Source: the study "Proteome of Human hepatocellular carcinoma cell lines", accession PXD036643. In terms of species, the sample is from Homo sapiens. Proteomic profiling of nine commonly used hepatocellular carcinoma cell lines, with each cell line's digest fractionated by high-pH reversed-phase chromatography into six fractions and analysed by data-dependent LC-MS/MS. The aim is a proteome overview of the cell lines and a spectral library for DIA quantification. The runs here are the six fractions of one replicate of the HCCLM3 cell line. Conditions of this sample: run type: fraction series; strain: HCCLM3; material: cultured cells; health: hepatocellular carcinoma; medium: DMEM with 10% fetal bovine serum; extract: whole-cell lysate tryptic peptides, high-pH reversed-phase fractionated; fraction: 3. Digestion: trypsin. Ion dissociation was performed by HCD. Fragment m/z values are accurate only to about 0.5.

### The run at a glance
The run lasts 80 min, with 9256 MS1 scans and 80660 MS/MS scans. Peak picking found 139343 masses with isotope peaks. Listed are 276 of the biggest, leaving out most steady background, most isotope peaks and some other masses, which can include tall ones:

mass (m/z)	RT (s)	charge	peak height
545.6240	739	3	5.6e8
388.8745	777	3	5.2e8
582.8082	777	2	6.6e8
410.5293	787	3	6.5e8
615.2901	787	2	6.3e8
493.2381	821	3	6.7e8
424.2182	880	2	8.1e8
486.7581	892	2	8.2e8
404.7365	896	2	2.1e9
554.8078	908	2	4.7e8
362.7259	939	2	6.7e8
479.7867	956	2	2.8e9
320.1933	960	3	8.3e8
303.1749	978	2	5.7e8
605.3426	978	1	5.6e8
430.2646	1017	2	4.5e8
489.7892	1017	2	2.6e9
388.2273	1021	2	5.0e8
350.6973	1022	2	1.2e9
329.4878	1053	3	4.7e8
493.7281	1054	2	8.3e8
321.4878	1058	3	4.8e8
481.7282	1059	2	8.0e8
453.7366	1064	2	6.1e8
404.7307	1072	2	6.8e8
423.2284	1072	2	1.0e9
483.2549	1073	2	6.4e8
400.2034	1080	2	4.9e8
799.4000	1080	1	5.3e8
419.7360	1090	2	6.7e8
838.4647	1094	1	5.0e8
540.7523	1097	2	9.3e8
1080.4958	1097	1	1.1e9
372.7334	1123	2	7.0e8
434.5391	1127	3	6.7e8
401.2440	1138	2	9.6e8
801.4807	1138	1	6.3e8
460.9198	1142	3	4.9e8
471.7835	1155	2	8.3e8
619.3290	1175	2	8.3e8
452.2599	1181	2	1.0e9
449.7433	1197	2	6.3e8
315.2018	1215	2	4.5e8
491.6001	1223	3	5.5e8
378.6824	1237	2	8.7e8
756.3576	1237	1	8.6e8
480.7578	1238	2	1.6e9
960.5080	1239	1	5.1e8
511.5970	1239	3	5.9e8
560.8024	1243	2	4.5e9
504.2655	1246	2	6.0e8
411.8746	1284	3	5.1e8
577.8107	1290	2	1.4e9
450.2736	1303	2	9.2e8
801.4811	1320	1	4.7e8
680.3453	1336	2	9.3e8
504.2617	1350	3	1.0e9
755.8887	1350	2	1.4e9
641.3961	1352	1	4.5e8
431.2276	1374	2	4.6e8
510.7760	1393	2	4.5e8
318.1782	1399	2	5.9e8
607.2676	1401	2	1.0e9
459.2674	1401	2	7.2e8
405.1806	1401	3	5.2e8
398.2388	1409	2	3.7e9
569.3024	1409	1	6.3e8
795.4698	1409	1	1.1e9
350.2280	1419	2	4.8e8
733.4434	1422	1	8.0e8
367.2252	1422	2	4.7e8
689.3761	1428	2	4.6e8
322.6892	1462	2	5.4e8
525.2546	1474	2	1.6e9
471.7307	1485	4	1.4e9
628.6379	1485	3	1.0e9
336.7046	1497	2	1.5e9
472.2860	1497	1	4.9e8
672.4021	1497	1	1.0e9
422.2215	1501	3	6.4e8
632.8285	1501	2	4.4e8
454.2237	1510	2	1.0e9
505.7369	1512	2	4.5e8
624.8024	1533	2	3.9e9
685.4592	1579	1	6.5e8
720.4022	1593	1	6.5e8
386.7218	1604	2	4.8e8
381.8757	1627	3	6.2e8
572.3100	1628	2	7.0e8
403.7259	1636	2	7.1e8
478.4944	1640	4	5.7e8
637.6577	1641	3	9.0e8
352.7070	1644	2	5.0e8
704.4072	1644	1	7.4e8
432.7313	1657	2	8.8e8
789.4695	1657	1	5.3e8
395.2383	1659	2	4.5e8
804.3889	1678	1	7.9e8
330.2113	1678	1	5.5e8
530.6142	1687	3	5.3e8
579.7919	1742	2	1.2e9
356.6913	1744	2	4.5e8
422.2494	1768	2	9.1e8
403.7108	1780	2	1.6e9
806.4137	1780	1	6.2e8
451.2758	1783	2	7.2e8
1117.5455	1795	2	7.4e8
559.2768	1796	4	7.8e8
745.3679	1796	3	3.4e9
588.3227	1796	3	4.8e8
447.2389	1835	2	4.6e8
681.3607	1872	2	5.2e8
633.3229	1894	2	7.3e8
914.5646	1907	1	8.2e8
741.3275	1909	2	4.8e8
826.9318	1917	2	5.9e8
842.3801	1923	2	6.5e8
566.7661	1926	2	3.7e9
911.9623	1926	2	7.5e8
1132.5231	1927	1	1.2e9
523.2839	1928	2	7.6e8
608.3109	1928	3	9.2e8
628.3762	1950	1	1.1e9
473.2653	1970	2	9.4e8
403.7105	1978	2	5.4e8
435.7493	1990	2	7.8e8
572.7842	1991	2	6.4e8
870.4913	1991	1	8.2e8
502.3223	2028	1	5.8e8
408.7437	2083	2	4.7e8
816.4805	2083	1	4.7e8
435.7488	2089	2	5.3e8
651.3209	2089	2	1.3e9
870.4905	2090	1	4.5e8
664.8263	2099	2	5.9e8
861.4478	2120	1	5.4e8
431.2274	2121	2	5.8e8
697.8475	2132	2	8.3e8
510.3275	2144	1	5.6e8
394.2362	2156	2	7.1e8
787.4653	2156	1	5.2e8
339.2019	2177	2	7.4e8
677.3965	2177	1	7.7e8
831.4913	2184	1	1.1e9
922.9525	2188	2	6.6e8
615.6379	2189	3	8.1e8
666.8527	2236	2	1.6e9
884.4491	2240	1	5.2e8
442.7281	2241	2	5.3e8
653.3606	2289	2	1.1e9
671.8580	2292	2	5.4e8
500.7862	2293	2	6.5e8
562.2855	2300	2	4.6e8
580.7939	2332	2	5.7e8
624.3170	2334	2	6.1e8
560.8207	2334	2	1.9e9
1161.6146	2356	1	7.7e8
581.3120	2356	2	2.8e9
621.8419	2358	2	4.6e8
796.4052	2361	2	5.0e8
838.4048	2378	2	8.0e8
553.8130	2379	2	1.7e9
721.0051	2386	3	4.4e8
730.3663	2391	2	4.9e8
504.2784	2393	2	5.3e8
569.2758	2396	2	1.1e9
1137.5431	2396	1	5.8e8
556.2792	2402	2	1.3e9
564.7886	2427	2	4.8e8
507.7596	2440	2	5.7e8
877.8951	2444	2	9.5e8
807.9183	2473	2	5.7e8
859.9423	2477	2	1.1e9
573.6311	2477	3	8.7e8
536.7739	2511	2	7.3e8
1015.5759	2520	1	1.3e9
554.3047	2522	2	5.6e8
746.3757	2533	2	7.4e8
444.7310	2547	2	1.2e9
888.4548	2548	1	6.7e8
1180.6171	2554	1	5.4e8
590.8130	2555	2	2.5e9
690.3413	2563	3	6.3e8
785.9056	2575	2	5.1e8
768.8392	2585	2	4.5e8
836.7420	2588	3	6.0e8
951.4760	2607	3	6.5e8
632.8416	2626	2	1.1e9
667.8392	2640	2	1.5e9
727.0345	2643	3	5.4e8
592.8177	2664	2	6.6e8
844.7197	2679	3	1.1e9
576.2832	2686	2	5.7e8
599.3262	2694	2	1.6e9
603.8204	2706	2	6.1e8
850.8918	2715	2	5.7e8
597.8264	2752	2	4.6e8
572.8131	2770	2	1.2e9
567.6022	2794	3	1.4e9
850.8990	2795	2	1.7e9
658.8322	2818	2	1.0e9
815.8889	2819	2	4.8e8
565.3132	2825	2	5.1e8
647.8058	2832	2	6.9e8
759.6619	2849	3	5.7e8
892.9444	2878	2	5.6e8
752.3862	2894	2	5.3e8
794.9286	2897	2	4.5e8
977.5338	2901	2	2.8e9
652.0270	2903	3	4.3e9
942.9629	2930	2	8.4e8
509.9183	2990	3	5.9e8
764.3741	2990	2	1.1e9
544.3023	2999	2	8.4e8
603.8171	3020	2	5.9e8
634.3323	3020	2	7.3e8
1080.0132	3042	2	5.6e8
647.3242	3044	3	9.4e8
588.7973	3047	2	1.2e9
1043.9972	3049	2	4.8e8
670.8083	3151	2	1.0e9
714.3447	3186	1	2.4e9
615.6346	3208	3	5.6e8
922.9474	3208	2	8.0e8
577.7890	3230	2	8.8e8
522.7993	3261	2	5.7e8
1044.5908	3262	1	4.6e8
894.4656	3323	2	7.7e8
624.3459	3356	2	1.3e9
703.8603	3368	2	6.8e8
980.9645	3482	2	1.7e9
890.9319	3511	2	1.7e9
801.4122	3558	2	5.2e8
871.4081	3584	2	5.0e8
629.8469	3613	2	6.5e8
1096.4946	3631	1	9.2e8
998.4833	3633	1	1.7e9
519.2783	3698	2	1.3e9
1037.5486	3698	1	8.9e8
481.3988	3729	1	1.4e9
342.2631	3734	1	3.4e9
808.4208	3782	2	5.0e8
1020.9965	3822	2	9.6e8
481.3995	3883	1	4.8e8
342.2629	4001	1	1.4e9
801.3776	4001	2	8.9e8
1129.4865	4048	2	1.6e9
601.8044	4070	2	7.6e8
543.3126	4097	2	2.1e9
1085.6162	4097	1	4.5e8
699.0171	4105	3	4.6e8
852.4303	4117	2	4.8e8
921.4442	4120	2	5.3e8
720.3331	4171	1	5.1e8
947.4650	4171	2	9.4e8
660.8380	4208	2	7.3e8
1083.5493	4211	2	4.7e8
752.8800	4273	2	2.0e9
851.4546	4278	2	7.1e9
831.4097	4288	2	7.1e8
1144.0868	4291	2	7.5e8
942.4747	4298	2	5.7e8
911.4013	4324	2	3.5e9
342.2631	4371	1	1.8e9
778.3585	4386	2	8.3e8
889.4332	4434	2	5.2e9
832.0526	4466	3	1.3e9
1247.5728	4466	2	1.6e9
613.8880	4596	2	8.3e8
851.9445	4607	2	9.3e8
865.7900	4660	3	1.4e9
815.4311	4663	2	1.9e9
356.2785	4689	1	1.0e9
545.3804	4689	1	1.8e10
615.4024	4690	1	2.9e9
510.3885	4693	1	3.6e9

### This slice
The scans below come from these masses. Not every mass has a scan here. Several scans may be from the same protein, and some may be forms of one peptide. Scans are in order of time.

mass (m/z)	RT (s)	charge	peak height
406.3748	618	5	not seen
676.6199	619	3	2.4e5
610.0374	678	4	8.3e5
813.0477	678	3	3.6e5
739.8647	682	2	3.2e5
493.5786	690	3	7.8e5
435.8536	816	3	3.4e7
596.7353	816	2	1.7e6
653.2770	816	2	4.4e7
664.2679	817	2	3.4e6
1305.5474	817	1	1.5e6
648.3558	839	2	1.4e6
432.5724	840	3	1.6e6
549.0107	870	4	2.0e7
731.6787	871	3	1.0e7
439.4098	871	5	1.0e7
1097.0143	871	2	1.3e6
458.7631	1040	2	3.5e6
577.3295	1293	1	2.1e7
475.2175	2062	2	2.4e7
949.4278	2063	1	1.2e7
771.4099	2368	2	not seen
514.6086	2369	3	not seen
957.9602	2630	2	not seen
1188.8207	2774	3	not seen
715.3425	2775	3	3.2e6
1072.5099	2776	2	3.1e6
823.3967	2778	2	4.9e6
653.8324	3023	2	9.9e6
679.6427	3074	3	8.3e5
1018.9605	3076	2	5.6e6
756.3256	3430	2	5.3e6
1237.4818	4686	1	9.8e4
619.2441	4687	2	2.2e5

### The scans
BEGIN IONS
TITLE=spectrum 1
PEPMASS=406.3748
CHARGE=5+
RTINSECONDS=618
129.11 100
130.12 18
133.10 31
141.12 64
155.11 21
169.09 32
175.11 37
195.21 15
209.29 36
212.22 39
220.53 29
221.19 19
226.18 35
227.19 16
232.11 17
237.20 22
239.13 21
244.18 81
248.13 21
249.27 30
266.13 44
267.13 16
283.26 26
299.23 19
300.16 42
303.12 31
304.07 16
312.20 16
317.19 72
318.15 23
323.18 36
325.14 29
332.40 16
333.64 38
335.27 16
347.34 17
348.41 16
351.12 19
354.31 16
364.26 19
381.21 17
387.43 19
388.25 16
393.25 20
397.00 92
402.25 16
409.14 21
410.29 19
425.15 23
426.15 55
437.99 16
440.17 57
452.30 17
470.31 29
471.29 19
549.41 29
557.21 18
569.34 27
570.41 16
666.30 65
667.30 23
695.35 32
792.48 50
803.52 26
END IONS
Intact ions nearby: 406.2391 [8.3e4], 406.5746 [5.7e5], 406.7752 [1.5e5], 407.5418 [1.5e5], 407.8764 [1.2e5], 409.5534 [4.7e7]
Fragment assignments: [(175.11, "y1 +R"), (232.11, "y2 +G"), (303.12, "y3 +A"), (440.17, "y4 +H"), (569.34, "y5 +E"), (666.30, "y6 +P"), (333.64, "y6++"), (266.13, "b2 +HQ"), (426.15, "b3 +C(+57.02)"), (557.21, "b4 +M"), (248.13, "b2-H2O"), (667.30, "y6 isotope")]
Sequence: HQC(+57.02)MC(+57.02)GNTHVHPEHAGR
Certainty: very high

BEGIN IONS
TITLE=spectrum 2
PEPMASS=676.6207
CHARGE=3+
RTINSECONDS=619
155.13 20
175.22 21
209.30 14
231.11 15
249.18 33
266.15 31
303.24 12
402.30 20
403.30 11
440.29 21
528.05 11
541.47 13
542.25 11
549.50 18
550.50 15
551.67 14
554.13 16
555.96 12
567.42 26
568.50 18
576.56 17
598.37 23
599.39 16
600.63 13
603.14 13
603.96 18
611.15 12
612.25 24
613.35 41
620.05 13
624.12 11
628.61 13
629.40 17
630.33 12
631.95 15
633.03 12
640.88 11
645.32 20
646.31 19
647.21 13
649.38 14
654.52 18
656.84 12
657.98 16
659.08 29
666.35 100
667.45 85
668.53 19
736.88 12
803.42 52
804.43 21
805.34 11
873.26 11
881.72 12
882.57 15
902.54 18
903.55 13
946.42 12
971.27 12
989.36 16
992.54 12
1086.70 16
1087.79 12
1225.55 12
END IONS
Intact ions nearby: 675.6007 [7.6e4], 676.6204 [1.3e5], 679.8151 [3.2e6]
The same neutral mass as scan 1, in a different charge state and at about the same time. Shared peaks include scan 1's b2, y1, y3, y4 and y6.
Fragment assignments: [(175.22, "y1 +R"), (303.24, "y3 +AG"), (440.29, "y4 +H"), (666.35, "y6 +PE"), (803.42, "y7 +H"), (402.30, "y7++"), (902.54, "y8 +V"), (266.15, "b2 +HQ"), (989.36, "b8"), (1225.55, "b10 +HV"), (613.35, "b10++"), (649.38, "y6-NH3"), (249.18, "b2-NH3"), (804.43, "y7 isotope"), (903.55, "y8 isotope")]
Sequence: HQC(+57.02)MC(+57.02)GNTHVHPEHAGR
Certainty: very high

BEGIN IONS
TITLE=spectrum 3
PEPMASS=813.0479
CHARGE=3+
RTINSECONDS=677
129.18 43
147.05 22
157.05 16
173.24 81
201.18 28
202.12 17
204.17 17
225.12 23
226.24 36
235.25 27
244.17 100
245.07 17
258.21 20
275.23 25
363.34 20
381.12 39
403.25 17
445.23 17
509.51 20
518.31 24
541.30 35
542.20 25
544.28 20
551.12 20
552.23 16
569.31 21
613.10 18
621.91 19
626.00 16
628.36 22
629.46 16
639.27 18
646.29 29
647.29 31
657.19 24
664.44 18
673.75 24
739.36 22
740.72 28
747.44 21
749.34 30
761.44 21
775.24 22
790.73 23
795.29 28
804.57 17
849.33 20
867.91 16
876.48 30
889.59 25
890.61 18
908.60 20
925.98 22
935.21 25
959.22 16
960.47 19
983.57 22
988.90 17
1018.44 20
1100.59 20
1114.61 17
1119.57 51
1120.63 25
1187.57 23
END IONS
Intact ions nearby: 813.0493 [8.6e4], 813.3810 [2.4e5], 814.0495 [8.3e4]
Fragment assignments: [(147.05, "y1 +K"), (244.17, "y2 +P"), (381.12, "y3 +H"), (518.31, "y4 +H"), (646.29, "y5 +Q"), (761.44, "y6 +D"), (889.59, "y7 +K"), (445.23, "y7++"), (1018.44, "y8 +E"), (1119.57, "y9 +T"), (747.44, "y13++"), (935.21, "y17++"), (201.18, "b2 +SL"), (258.21, "b3 +G"), (569.31, "b6 +SSH"), (960.47, "b19++"), (129.18, "y1-H2O"), (226.24, "y2-H2O"), (173.24, "a2"), (541.30, "a6"), (628.36, "y5-H2O or a7"), (890.61, "y7 isotope"), (1120.63, "y9 isotope")]
Sequence: SLGSSHSNSSSSSLTEKDQHHPK
Certainty: very high

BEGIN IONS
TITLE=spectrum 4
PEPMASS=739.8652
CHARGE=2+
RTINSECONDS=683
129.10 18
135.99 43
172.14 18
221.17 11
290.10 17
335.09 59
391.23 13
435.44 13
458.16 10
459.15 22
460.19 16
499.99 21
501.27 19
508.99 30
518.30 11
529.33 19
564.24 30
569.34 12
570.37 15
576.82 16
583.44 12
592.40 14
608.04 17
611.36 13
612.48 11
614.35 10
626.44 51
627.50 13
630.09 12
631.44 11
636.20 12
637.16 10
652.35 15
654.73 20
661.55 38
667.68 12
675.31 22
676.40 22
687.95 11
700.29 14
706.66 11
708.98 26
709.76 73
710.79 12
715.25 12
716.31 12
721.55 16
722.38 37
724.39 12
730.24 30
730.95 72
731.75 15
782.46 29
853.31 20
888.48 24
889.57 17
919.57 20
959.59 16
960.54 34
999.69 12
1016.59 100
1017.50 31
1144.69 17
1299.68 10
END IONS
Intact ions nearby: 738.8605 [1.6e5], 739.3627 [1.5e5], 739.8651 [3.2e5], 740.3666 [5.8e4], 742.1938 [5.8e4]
Fragment assignments: [(529.33, "y7"), (626.44, "y8 +P"), (782.46, "y9 +R"), (919.57, "y10 +H"), (1016.59, "y11 +P"), (508.99, "y11++"), (1144.69, "y12 +Q"), (172.14, "b2 +NG"), (335.09, "b3 +Y"), (853.31, "b7"), (129.10, "y1-H2O"), (730.95, "p-H2O++"), (135.99, "Imm-Y"), (627.50, "y8 isotope"), (1017.50, "y11 isotope")]
Sequence: NGYQPHRPPGGGGGK
Certainty: very high

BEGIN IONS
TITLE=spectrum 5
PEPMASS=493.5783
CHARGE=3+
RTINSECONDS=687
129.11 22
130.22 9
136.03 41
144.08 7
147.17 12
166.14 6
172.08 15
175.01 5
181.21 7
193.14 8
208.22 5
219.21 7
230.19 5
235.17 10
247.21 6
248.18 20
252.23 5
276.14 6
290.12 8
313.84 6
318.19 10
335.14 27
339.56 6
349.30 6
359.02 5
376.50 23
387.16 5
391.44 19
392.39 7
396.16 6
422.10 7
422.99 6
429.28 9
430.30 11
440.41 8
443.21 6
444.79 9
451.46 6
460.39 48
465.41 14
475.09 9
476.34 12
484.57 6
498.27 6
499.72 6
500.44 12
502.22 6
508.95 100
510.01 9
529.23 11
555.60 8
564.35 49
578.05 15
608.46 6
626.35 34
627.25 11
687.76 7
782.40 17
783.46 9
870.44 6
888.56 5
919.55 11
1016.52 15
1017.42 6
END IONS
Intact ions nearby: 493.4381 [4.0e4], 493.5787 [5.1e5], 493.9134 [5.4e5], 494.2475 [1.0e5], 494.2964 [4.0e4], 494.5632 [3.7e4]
Same neutral mass as scan 4, at another charge and at about the same time. Shared peaks include that scan's b2, b3, y7, y8, y9, y10, y11 and y11++.
Fragment assignments: [(147.17, "y1 +K"), (318.19, "y4 +GGG"), (529.23, "y7 +PGG"), (626.35, "y8 +P"), (313.84, "y8++"), (782.40, "y9 +R"), (919.55, "y10 +H"), (460.39, "y10++"), (1016.52, "y11 +P"), (508.95, "y11++"), (172.08, "b2 +NG"), (335.14, "b3 +Y"), (349.30, "b6++ +QPH"), (129.11, "y1-H2O"), (144.08, "a2"), (136.03, "Imm-Y"), (627.25, "y8 isotope"), (783.46, "y9 isotope"), (1017.42, "y11 isotope")]
Sequence: NGYQPHRPPGGGGGK
Certainty: very high

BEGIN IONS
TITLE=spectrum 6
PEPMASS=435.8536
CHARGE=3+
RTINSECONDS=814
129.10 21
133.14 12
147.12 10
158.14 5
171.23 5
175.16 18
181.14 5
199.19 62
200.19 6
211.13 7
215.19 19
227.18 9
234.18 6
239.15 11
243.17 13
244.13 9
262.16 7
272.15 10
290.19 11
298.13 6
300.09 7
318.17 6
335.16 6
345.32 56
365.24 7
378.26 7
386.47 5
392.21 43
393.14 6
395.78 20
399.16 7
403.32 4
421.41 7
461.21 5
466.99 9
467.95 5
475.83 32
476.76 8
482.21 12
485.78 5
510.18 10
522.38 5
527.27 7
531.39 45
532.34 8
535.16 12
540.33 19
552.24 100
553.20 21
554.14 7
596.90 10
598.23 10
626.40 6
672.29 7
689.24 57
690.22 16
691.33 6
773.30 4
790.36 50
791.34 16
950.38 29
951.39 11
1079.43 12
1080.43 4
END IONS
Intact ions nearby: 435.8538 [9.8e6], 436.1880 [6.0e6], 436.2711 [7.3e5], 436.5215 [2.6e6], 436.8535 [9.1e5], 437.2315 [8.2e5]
Fragment assignments: [(175.16, "y1 +R"), (335.16, "y2 +C(+57.02)"), (392.21, "y3 +G"), (552.24, "y4 +C(+57.02)"), (689.24, "y5 +H"), (345.32, "y5++"), (790.36, "y6 +T"), (395.78, "y6++"), (950.38, "y7 +C(+57.02)"), (475.83, "y7++"), (1079.43, "y8 +E"), (540.33, "y8++"), (596.90, "y9++ +I"), (227.18, "b2 +II"), (158.14, "y1-NH3"), (318.17, "y2-NH3"), (535.16, "y4-NH3"), (672.29, "y5-NH3"), (773.30, "y6-NH3"), (531.39, "y8-H2O++"), (199.19, "a2"), (393.14, "y3 isotope"), (553.20, "y4 isotope"), (690.22, "y5 isotope"), (791.34, "y6 isotope"), (951.39, "y7 isotope"), (1080.43, "y8 isotope")]
Sequence: IIEC(+57.02)THC(+57.02)GC(+57.02)R
Certainty: very high

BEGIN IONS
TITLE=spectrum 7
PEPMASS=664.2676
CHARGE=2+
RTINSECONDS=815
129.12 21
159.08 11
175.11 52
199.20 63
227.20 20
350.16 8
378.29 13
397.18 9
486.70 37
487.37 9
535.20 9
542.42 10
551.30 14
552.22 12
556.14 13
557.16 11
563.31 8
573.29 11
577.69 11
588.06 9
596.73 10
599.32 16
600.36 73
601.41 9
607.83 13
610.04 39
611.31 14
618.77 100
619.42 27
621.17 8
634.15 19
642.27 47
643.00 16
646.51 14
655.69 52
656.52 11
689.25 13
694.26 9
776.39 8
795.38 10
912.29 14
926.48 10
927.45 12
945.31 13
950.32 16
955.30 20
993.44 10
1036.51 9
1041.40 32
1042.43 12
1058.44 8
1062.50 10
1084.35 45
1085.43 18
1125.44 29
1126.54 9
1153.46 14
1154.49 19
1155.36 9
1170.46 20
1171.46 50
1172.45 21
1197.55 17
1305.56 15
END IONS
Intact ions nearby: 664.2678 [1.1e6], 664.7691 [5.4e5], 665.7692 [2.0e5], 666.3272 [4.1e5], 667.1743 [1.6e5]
Relative to scan 6, the neutral mass is about 21.98 Da heavier. Recurring here: scan 6's b2, y1, y5 and y7. Moved by the same mass, divided by the ion's charge: scan 6's y8++ to 551.30, y9++ to 607.83.
Fragment assignments: [(175.11, "y1 +R"), (689.25, "y5"), (950.32, "y7 +C(+57.02)T"), (551.30, "y8++ +E(+21.98)"), (607.83, "y9++ +I"), (227.20, "b2 +II"), (378.29, "b3 +E(+21.98)"), (776.39, "b6 +C(+57.02)TH"), (993.44, "b8 +C(+57.02)G"), (1153.46, "b9 +C(+57.02)"), (535.20, "y4-NH3"), (1084.35, "y8-NH3"), (621.17, "b5-H2O"), (199.20, "a2"), (350.16, "a3"), (655.69, "p-H2O++"), (1085.43, "y8-NH3 isotope")]
Sequence: IIEC(+57.02)THC(+57.02)GC(+57.02)R + a sodium ion in place of a proton (+21.982 Da) (site open)
Certainty: high

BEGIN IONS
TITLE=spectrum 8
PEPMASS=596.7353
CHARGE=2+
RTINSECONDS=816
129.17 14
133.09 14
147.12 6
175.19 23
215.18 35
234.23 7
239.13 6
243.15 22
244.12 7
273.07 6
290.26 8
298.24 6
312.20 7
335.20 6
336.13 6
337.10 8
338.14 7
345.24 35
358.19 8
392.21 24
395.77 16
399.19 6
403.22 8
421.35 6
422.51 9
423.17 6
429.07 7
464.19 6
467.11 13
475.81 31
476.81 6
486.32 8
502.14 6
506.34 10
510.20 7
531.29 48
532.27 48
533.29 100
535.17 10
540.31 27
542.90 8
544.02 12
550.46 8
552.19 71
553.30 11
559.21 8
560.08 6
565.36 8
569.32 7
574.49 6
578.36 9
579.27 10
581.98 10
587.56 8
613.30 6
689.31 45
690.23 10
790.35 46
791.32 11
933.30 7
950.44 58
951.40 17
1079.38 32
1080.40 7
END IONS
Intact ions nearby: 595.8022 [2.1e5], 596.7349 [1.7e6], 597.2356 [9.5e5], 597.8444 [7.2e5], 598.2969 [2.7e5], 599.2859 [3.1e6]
Compared with scan 6, the neutral mass is about 113.08 Da lighter. The two peak together, so the shorter may have broken off the longer in the ion source. Shared peaks include scan 6's y5, y5++, y6, y6++, y7, y7++, y8 and y8++.
Fragment assignments: [(175.19, "y1 +R"), (335.20, "y2 +C(+57.02)"), (392.21, "y3 +G"), (552.19, "y4 +C(+57.02)"), (689.31, "y5 +H"), (345.24, "y5++"), (790.35, "y6 +T"), (395.77, "y6++"), (950.44, "y7 +C(+57.02)"), (475.81, "y7++"), (1079.38, "y8 +E"), (540.31, "y8++"), (243.15, "b2 +IE"), (403.22, "b3 +C(+57.02)"), (535.17, "y4-NH3"), (933.30, "y7-NH3"), (486.32, "b4-H2O"), (215.18, "a2"), (613.30, "a5"), (553.30, "y4 isotope"), (690.23, "y5 isotope"), (791.32, "y6 isotope"), (951.40, "y7 isotope"), (1080.40, "y8 isotope")]
Sequence: IEC(+57.02)THC(+57.02)GC(+57.02)R
Certainty: very high

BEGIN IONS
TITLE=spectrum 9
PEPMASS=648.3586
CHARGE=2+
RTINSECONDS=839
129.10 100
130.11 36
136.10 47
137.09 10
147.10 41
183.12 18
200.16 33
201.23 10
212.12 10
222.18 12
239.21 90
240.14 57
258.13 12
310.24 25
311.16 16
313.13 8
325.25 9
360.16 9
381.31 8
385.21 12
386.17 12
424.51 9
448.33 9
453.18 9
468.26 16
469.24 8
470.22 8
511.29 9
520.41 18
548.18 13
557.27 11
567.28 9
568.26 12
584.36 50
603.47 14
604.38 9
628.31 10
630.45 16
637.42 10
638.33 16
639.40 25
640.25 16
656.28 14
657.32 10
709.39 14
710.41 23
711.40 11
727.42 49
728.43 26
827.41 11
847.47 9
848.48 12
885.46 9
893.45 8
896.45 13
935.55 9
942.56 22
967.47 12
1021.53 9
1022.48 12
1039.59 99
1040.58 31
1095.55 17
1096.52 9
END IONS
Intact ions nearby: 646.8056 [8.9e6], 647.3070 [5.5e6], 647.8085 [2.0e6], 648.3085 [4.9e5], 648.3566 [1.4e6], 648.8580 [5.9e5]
Fragment assignments: [(147.10, "y1 +K"), (630.45, "y5"), (727.42, "y6 +P"), (885.46, "y8 +GT"), (942.56, "y9 +G"), (1039.59, "y10 +P"), (520.41, "y10++"), (584.36, "y11++ +K"), (468.26, "b5"), (893.45, "b9"), (1021.53, "b10 +Q"), (129.10, "y1-H2O"), (258.13, "y2-NH3"), (385.21, "y3-H2O"), (710.41, "y6-NH3"), (239.21, "b2-H2O"), (511.29, "b10++ or y10-H2O++"), (639.40, "p-H2O++"), (711.40, "y6-NH3 isotope"), (728.43, "y6 isotope"), (1040.58, "y10 isotope")]
Sequence: QKPGGTPNLQQK
Certainty: very high

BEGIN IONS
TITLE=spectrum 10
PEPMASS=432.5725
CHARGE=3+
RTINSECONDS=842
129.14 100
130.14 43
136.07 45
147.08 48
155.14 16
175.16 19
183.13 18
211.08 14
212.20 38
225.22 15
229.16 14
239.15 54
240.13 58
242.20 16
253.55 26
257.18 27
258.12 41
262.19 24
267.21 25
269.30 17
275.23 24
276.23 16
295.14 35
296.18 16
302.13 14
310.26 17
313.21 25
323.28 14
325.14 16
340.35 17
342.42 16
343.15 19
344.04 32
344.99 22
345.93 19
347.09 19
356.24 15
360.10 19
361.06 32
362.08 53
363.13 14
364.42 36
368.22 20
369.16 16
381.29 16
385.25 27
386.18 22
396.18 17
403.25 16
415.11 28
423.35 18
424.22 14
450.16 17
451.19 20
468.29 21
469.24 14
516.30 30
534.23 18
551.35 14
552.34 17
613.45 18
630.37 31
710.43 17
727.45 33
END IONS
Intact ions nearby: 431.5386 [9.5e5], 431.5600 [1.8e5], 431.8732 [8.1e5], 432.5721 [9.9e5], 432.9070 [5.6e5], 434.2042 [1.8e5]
The same neutral mass as scan 9, in a different charge state and at about the same time. The peaks in common include that scan's b5, y1, y5 and y6.
Fragment assignments: [(147.08, "y1 +K"), (275.23, "y2 +Q"), (403.25, "y3 +Q"), (516.30, "y4 +L"), (630.37, "y5 +N"), (727.45, "y6 +P"), (364.42, "y6++"), (257.18, "b2 +QK"), (468.29, "b5 +PGG"), (385.25, "y3-H2O"), (239.15, "b2-H2O"), (240.13, "b2-NH3"), (551.35, "b6-H2O"), (229.16, "a2"), (129.14, "y1-H2O or b2++")]
Sequence: QKPGGTPNLQQK
Certainty: very high

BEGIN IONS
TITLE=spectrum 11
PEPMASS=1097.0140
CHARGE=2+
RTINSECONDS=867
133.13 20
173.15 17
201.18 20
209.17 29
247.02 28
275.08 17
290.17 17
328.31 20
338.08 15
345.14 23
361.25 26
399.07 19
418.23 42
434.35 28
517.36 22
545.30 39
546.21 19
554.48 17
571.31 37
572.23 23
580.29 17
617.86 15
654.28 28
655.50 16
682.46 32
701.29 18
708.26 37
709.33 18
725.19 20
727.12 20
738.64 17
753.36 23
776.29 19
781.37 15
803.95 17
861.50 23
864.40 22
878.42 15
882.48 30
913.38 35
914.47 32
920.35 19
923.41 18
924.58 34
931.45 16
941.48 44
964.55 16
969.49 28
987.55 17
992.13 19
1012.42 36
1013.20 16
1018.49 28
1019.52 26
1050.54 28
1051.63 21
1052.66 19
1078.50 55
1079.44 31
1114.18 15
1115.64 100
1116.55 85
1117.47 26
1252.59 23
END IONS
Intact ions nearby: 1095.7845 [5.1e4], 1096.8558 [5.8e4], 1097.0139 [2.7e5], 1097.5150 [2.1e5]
Fragment assignments: [(434.35, "y4"), (571.31, "y5 +H"), (708.26, "y6 +H"), (1018.49, "y10"), (1115.64, "y11 +P"), (1252.59, "y12 +H"), (201.18, "b2 +SL"), (361.25, "b3 +C(+57.02)"), (941.48, "b8"), (1078.50, "b9 +H"), (923.41, "b8-H2O"), (173.15, "a2"), (1050.54, "a9"), (709.33, "y6 isotope"), (1079.44, "b9 isotope"), (1116.55, "y11 isotope")]
Sequence: SLC(+57.02)EQVSHHPPAAAHHAESK
Certainty: very high

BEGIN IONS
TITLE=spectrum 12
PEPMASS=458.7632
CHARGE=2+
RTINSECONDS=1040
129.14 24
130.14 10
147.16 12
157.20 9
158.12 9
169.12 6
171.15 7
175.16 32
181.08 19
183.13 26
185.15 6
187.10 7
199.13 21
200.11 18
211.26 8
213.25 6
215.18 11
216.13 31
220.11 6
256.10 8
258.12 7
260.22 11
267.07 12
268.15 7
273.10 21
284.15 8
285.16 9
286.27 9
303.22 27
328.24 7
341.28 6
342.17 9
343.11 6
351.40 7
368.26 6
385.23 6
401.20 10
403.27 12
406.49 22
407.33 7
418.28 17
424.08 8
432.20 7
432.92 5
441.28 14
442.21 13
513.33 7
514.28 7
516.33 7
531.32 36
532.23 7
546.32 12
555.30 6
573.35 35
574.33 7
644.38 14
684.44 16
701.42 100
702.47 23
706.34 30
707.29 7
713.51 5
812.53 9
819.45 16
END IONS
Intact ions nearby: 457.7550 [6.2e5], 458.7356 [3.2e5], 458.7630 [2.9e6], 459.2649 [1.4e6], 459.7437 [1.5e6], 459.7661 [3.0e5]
Fragment assignments: [(147.16, "y1 +K"), (303.22, "y2 +R"), (418.28, "y3 +D"), (531.32, "y4 +L"), (644.38, "y5 +L"), (701.42, "y6 +G"), (351.40, "y6++"), (216.13, "b2 +SQ"), (273.10, "b3 +G"), (129.14, "y1-H2O"), (285.16, "y2-H2O"), (401.20, "y3-NH3"), (513.33, "y4-H2O"), (684.44, "y6-NH3"), (199.13, "b2-NH3"), (256.10, "b3-NH3"), (368.26, "b4-H2O"), (532.23, "y4 isotope"), (702.47, "y6 isotope")]
Sequence: SQGLLDRK
Certainty: very high

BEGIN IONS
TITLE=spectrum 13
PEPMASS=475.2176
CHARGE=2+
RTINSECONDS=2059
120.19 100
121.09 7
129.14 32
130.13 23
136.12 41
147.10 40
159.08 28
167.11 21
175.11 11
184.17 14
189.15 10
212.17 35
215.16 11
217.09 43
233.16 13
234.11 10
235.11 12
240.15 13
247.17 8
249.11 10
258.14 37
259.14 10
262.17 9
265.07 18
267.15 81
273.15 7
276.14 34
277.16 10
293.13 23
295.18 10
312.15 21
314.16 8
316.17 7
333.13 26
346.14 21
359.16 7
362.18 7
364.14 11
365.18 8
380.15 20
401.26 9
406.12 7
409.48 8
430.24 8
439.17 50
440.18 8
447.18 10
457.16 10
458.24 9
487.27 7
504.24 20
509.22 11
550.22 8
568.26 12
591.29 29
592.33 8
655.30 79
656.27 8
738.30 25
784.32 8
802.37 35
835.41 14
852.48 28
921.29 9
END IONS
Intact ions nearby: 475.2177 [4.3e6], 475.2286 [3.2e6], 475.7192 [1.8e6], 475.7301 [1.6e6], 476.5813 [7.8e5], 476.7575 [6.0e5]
Fragment assignments: [(147.10, "y1 +K"), (276.14, "y2 +E"), (439.17, "y3 +Y"), (568.26, "y4 +E"), (655.30, "y5 +S"), (802.37, "y6 +F"), (295.18, "b2 +FF"), (129.14, "y1-H2O"), (258.14, "y2-H2O"), (550.22, "y4-H2O"), (784.32, "y6-H2O"), (364.14, "b3-H2O"), (267.15, "a2"), (136.12, "Imm-Y"), (440.18, "y3 isotope")]
Sequence: FFSEYEK
Certainty: high

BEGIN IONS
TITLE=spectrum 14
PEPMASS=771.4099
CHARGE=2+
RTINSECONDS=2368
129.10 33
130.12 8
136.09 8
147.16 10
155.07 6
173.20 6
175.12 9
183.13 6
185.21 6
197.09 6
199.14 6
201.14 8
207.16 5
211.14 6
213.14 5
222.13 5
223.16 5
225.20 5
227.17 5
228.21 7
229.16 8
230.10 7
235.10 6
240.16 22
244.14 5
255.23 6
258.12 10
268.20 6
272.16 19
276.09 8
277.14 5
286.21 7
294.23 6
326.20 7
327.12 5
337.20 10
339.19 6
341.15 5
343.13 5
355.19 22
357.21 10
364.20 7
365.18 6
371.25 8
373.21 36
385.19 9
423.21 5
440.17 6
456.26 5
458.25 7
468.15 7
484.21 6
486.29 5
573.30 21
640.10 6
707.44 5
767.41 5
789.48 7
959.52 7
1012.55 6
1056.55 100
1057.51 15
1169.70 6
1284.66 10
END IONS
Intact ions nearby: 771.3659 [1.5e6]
Fragment assignments: [(175.12, "y1 +R"), (272.16, "y2 +P"), (371.25, "y3 +V"), (573.30, "y5 +TT"), (789.48, "y7 +TD"), (959.52, "y9 +GL"), (1056.55, "y10 +P"), (1169.70, "y11 +I"), (1284.66, "y12 +D"), (258.12, "b2 +EK"), (373.21, "b3 +D"), (486.29, "b4 +I"), (255.23, "y2-NH3"), (240.16, "b2-H2O"), (355.19, "b3-H2O"), (468.15, "b4-H2O"), (458.25, "a4"), (1057.51, "y10 isotope")]
Sequence: EKDIPGLTDTTVPR
Certainty: very high

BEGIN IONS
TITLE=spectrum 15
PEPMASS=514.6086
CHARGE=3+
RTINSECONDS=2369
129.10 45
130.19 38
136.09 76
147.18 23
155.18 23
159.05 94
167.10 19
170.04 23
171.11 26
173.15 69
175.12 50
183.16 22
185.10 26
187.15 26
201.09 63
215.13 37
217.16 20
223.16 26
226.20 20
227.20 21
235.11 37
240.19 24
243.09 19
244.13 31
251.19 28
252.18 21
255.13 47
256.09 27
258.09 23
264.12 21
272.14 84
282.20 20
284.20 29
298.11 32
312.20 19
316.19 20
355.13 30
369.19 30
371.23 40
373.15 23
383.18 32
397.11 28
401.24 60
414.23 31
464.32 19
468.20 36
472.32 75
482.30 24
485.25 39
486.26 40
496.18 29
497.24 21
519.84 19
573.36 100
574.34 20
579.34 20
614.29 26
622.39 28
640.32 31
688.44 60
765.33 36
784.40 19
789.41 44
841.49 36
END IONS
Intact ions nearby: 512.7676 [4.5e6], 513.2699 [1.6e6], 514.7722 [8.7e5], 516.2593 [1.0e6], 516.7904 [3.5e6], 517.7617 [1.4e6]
Same neutral mass as scan 14, in a different charge state and at about the same time. Recurring here: scan 14's b2, b3, b4, y1, y2, y3, y5 and y7.
Fragment assignments: [(175.12, "y1 +R"), (272.14, "y2 +P"), (371.23, "y3 +V"), (472.32, "y4 +T"), (573.36, "y5 +T"), (688.44, "y6 +D"), (789.41, "y7 +T"), (258.09, "b2 +EK"), (373.15, "b3 +D"), (187.15, "b3++"), (486.26, "b4 +I"), (640.32, "b6 +PG"), (485.25, "b9++ +LTD"), (240.19, "b2-H2O"), (355.13, "b3-H2O"), (468.20, "b4-H2O"), (622.39, "b6-H2O"), (574.34, "y5 isotope")]
Sequence: EKDIPGLTDTTVPR
Certainty: very high

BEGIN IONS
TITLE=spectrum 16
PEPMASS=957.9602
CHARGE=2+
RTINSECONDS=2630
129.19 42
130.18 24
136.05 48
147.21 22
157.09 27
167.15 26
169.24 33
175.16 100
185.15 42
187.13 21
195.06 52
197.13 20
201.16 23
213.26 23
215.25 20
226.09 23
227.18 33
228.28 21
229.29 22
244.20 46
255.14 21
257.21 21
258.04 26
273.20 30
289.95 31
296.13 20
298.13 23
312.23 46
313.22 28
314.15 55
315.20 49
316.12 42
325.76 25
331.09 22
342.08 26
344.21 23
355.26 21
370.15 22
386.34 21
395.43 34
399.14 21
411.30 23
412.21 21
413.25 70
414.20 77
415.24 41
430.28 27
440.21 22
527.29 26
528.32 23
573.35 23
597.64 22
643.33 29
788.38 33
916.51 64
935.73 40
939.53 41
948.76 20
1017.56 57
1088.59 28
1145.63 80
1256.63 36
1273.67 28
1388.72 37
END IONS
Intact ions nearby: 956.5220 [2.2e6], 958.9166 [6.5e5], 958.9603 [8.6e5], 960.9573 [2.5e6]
Fragment assignments: [(175.16, "y1 +R"), (573.35, "y5"), (788.38, "y7 +SQ"), (916.51, "y9 +GA"), (1017.56, "y10 +T"), (1088.59, "y11 +A"), (1145.63, "y12 +G"), (1273.67, "y13 +Q"), (1388.72, "y14 +D"), (244.20, "b2 +NQ(+0.98)"), (331.09, "b3 +S"), (527.29, "b5 +PV"), (157.09, "y1-H2O"), (226.09, "b2-H2O"), (227.18, "b2-NH3"), (314.15, "b3-NH3"), (411.30, "b4-NH3")]
Sequence: NQ(+0.98)SPVDQGATGASQGLLDR
Certainty: low
Alternatives: N(+0.98)QSPVDQGATGASQGLLDR [low]
The fragments leave the site open.

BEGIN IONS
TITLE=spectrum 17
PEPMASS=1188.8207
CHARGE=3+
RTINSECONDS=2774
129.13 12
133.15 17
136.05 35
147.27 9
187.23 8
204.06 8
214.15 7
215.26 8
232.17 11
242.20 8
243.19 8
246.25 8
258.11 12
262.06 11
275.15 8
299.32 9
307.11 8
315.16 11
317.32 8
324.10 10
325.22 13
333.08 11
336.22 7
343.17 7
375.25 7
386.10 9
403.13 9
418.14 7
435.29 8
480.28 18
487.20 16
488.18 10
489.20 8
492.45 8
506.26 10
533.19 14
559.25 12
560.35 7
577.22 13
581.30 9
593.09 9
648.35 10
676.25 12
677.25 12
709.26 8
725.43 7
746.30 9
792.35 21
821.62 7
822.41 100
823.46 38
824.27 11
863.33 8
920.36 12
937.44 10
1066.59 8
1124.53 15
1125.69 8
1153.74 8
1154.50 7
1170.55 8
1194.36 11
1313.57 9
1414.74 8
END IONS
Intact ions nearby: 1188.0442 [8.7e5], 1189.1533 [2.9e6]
Fragment assignments: [(147.27, "y1 +K"), (246.25, "y2 +V"), (317.32, "y3 +A"), (480.28, "y4 +Y"), (581.30, "y5 +T"), (725.43, "y7 +GS"), (822.41, "y8 +P"), (937.44, "y9 +D"), (1066.59, "y10 +E"), (1153.74, "y11 +S"), (577.22, "y11++"), (1313.57, "y12 +C(+57.02)"), (1414.74, "y13 +T"), (215.26, "b2 +LT"), (375.25, "b3 +C(+57.02)"), (129.13, "y1-H2O"), (299.32, "y3-H2O"), (920.36, "y9-NH3"), (187.23, "a2"), (136.05, "Imm-Y")]
Sequence: LTC(+57.02)NKPC(+57.02)C(+57.02)DSGDAIYYC(+57.02)ATC(+57.02)SEDPGSTYAVK with an M+1 precursor
Certainty: very high

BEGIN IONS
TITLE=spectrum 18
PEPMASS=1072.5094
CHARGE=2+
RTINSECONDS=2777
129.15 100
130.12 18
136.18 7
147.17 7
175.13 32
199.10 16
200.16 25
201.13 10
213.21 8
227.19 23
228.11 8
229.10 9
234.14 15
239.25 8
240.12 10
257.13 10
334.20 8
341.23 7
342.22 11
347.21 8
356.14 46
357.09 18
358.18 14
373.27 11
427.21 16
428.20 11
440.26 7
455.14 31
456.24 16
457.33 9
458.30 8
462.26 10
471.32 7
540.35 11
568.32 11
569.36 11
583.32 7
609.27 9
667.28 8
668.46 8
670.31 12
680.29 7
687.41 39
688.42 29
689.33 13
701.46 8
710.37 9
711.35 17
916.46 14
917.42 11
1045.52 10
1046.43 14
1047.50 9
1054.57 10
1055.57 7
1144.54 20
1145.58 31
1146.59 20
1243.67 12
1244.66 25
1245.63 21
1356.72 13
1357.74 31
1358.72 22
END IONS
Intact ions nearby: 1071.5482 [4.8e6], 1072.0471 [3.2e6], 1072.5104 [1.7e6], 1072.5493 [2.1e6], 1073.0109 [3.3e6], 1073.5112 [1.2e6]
Fragment assignments: [(147.17, "y1 +K"), (234.14, "y2 +S"), (347.21, "y3 +I"), (462.26, "y4 +D"), (609.27, "y5 +F"), (680.29, "y6 +A"), (1356.72, "y12"), (257.13, "b2 +KQ"), (471.32, "b4 +TI"), (701.46, "b6 +DN(+0.98)"), (916.46, "b8 +SQ"), (129.15, "y1-H2O"), (239.25, "b2-H2O"), (240.12, "b2-NH3"), (341.23, "b3-NH3"), (568.32, "b5-H2O"), (229.10, "a2"), (136.18, "Imm-Y")]
Sequence: KQTIDN(+0.98)SQGAYQEAFDISK
Certainty: high
Alternatives: KQTIDNSQ(+0.98)GAYQEAFDISK [very low]
The fragments leave the site open.

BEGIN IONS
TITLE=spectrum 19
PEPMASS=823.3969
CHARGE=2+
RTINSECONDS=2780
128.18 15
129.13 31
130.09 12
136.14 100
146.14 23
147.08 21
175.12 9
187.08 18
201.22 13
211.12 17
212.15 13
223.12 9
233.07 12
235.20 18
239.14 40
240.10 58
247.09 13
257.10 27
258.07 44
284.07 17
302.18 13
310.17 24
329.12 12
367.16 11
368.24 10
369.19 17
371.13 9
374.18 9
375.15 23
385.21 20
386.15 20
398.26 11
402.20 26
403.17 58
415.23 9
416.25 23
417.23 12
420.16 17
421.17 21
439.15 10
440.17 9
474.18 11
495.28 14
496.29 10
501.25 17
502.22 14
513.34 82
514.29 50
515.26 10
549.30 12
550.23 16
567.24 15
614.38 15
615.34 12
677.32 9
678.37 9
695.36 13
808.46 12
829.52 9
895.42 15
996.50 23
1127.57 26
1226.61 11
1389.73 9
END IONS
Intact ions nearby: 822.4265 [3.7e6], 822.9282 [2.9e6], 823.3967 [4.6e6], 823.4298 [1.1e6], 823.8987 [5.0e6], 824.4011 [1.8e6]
Fragment assignments: [(147.08, "y1 +K"), (310.17, "y2 +Y"), (439.15, "y3 +E"), (567.24, "y4 +Q"), (695.36, "y5 +Q"), (808.46, "y6 +L"), (895.42, "y7 +S"), (996.50, "y8 +T"), (1127.57, "y9 +M"), (1226.61, "y10 +V"), (1389.73, "y11 +Y"), (257.10, "b2 +QQ"), (420.16, "b3 +Y"), (129.13, "y1-H2O"), (421.17, "y3-H2O"), (549.30, "y4-H2O"), (550.23, "y4-NH3"), (677.32, "y5-H2O"), (239.14, "b2-H2O"), (240.10, "b2-NH3"), (402.20, "b3-H2O"), (403.17, "b3-NH3"), (501.25, "b4-H2O"), (136.14, "Imm-Y")]
Sequence: QQYVMTSLQQEYK
Certainty: very high

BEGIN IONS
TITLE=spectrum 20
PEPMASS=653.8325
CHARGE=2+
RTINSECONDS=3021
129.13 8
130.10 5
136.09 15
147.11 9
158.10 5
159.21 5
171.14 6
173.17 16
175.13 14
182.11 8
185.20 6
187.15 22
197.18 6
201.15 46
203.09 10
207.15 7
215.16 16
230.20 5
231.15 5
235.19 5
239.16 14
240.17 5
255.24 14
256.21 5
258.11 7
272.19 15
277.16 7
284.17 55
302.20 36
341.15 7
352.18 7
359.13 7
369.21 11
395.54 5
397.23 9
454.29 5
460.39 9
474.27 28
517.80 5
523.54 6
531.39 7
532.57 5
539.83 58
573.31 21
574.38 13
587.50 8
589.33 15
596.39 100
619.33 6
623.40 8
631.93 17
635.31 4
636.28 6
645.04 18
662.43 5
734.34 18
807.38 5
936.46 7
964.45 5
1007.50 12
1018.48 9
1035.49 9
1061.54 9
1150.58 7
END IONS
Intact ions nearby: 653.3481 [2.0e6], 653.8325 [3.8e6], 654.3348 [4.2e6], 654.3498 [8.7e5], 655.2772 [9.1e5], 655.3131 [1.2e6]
Fragment assignments: no ion series assigned
Sequence: unidentified

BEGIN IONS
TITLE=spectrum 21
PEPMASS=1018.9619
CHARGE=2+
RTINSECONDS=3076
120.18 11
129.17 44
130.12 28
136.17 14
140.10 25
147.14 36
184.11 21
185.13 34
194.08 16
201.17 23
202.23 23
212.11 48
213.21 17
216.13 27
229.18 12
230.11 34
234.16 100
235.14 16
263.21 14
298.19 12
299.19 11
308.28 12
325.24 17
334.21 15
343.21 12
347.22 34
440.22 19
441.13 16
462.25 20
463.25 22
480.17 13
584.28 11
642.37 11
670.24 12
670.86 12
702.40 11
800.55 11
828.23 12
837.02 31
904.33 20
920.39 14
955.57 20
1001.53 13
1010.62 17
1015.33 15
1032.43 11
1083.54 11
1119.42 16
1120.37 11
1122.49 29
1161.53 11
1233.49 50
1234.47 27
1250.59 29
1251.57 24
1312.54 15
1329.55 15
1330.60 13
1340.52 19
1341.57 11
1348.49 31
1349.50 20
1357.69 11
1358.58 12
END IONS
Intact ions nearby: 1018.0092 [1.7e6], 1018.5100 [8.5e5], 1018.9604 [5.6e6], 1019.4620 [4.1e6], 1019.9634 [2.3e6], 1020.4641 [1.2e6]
Compared with scan 18, the neutral mass is about 107.09 Da lighter. Shared peaks include scan 18's y1, y2, y3 and y4.
Fragment assignments: [(147.14, "y1 +K"), (234.16, "y2 +S"), (347.22, "y3 +I"), (462.25, "y4 +D"), (1122.49, "y9"), (1250.59, "y11 +GA"), (904.33, "y16++"), (230.11, "b2 +QT"), (343.21, "b3 +I"), (1357.69, "b12"), (129.17, "y1-H2O"), (216.13, "y2-H2O"), (1233.49, "y11-NH3"), (212.11, "b2-H2O"), (325.24, "b3-H2O"), (440.22, "b4-H2O"), (642.37, "b6-NH3"), (1340.52, "b12-NH3"), (202.23, "a2"), (1329.55, "a12"), (120.18, "Imm-F"), (136.17, "Imm-Y"), (1234.47, "y11-NH3 isotope"), (1251.57, "y11 isotope"), (1341.57, "b12-NH3 isotope"), (1358.58, "b12 isotope")]
Sequence: QTIDNSQGAYQEAFDISK with a sodium ion in place of a proton (+21.982 Da) (unlocalised)
Certainty: high

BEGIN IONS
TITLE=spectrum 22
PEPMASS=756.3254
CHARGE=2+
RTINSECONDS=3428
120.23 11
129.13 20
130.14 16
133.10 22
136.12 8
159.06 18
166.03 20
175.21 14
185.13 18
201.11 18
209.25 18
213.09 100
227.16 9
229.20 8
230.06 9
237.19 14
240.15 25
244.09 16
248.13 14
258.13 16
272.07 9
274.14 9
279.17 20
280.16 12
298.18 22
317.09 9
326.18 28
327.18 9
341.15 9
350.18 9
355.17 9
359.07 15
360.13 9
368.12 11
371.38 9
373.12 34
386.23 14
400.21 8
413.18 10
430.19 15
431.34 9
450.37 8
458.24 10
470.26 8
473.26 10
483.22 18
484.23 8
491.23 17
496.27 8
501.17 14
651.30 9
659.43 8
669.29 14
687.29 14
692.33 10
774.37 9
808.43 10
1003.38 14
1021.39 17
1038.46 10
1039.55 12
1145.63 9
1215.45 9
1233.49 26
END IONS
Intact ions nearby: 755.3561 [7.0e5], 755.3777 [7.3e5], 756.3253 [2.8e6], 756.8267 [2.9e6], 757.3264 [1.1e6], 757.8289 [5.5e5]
Fragment assignments: [(166.03, "y1 +F"), (279.17, "y2 +I"), (491.23, "y4 +PD"), (651.30, "y5 +C(+57.02)"), (258.13, "b2 +EK"), (386.23, "b3 +Q"), (501.17, "b4 +D"), (687.29, "b5 +W"), (774.37, "b6 +S"), (1021.39, "b8 +SC(+57.02)"), (1233.49, "b10 +PD"), (240.15, "b2-H2O"), (368.12, "b3-H2O"), (483.22, "b4-H2O"), (669.29, "b5-H2O"), (1003.38, "b8-H2O"), (1215.45, "b10-H2O"), (230.06, "a2"), (473.26, "a4 or y4-H2O"), (159.06, "Imm-W")]
Sequence: EKQDWSSC(+57.02)PDIF
Certainty: very high

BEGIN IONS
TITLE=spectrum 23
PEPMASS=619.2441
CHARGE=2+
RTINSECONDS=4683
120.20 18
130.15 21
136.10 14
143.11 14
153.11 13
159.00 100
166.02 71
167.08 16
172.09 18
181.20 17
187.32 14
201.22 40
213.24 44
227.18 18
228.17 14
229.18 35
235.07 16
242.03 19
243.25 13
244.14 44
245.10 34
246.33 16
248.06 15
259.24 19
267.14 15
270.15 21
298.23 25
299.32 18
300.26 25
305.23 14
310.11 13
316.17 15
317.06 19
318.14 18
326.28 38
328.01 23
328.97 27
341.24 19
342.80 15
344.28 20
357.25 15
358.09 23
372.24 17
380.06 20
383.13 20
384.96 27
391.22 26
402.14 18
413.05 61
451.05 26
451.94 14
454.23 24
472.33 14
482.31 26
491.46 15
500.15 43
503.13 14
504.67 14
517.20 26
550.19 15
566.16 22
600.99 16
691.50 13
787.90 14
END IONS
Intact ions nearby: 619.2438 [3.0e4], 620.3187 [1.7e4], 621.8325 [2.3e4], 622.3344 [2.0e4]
Compared with scan 22, this peptide measures about 274.16 Da lighter. Recurring here: scan 22's y1. Shifted by that mass: that scan's b4 to 227.18 (b2 here), b5 to 413.05 (b3 here), b6 to 500.15 (b4 here).
Fragment assignments: [(166.02, "y1 +F"), (227.18, "b2 +(-17.03)-QD"), (413.05, "b3 +W"), (500.15, "b4 +S"), (384.96, "a3"), (120.20, "Imm-F"), (159.00, "Imm-W")]
Sequence: (-17.03)-QDWSSC(+57.02)PDIF
Certainty: high

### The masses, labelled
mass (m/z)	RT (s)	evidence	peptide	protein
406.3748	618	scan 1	HQC(+57.02)MC(+57.02)GNTHVHPEHAGR	HDAC5
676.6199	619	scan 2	HQC(+57.02)MC(+57.02)GNTHVHPEHAGR	HDAC5
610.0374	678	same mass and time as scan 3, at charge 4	SLGSSHSNSSSSSLTEKDQHHPK	FAM76B
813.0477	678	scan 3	SLGSSHSNSSSSSLTEKDQHHPK	FAM76B
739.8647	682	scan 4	NGYQPHRPPGGGGGK	MEPCE
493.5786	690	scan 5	NGYQPHRPPGGGGGK	MEPCE
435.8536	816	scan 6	IIEC(+57.02)THC(+57.02)GC(+57.02)R	BUD31
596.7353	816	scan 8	IEC(+57.02)THC(+57.02)GC(+57.02)R	BUD31
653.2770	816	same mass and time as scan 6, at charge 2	IIEC(+57.02)THC(+57.02)GC(+57.02)R	BUD31
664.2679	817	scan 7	IIEC(+57.02)THC(+57.02)GC(+57.02)R, carrying a sodium ion in place of a proton (+21.982 Da) at an undetermined site	BUD31
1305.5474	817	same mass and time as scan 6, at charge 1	IIEC(+57.02)THC(+57.02)GC(+57.02)R	BUD31
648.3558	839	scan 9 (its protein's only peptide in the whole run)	QKPGGTPNLQQK	PRAG1 (rests on one peptide)
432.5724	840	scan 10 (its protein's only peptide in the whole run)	QKPGGTPNLQQK	PRAG1 (rests on one peptide)
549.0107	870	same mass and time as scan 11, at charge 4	SLC(+57.02)EQVSHHPPAAAHHAESK	OSBP
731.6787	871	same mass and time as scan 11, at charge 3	SLC(+57.02)EQVSHHPPAAAHHAESK	OSBP
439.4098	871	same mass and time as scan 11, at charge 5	SLC(+57.02)EQVSHHPPAAAHHAESK	OSBP
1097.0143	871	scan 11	SLC(+57.02)EQVSHHPPAAAHHAESK	OSBP
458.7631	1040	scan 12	SQGLLDRK	SDC1
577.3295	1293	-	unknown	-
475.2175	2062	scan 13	FFSEYEK	CAB39
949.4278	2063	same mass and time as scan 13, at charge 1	FFSEYEK	CAB39
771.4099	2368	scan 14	EKDIPGLTDTTVPR	RPS6
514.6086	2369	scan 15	EKDIPGLTDTTVPR	RPS6
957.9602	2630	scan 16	NQ(+0.98)SPVDQGATGASQGLLDR (site uncertain)	SDC1
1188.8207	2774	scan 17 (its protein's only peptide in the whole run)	LTC(+57.02)NKPC(+57.02)C(+57.02)DSGDAIYYC(+57.02)ATC(+57.02)SEDPGSTYAVK with an M+1 precursor	PRAG1 (rests on one peptide)
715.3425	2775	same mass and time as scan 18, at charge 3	KQTIDN(+0.98)SQGAYQEAFDISK (site uncertain)	YWHAQ
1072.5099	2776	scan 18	KQTIDN(+0.98)SQGAYQEAFDISK (site uncertain)	YWHAQ
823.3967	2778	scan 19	QQYVMTSLQQEYK	PTK2
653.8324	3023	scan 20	unknown	-
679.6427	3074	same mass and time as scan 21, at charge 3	QTIDNSQGAYQEAFDISK with a sodium ion in place of a proton (+21.982 Da) (unlocalised)	YWHAQ
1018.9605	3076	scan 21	QTIDNSQGAYQEAFDISK with a sodium ion in place of a proton (+21.982 Da) (unlocalised)	YWHAQ
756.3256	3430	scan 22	EKQDWSSC(+57.02)PDIF	OSBP
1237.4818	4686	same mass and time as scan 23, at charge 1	(-17.03)-QDWSSC(+57.02)PDIF	OSBP
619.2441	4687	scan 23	(-17.03)-QDWSSC(+57.02)PDIF	OSBP

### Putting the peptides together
- Scans 6, 7 and 8: 2 peptides of Protein BUD31 homolog (BUD31, P41223). These scans cover residues 131-140 of its 144 residues.
- Scans 9, 10 and 17: 2 peptides of Inactive tyrosine-protein kinase PRAG1 (PRAG1, Q86YV5). These scans cover residues 994-1024 and 1222-1233 of its 1406 residues.
- Scans 11, 22 and 23: 3 peptides of Oxysterol-binding protein 1 (OSBP, P22059). These scans cover residues 515-534 and 796-807 of its 807 residues.
- Scans 12 and 16: 2 peptides of Syndecan-1 (SDC1, P18827). These scans cover residues 231-250 of its 310 residues.
- Scans 18 and 21: 2 peptides of 14-3-3 protein theta (YWHAQ, P27348). These scans cover residues 139-157 of its 245 residues.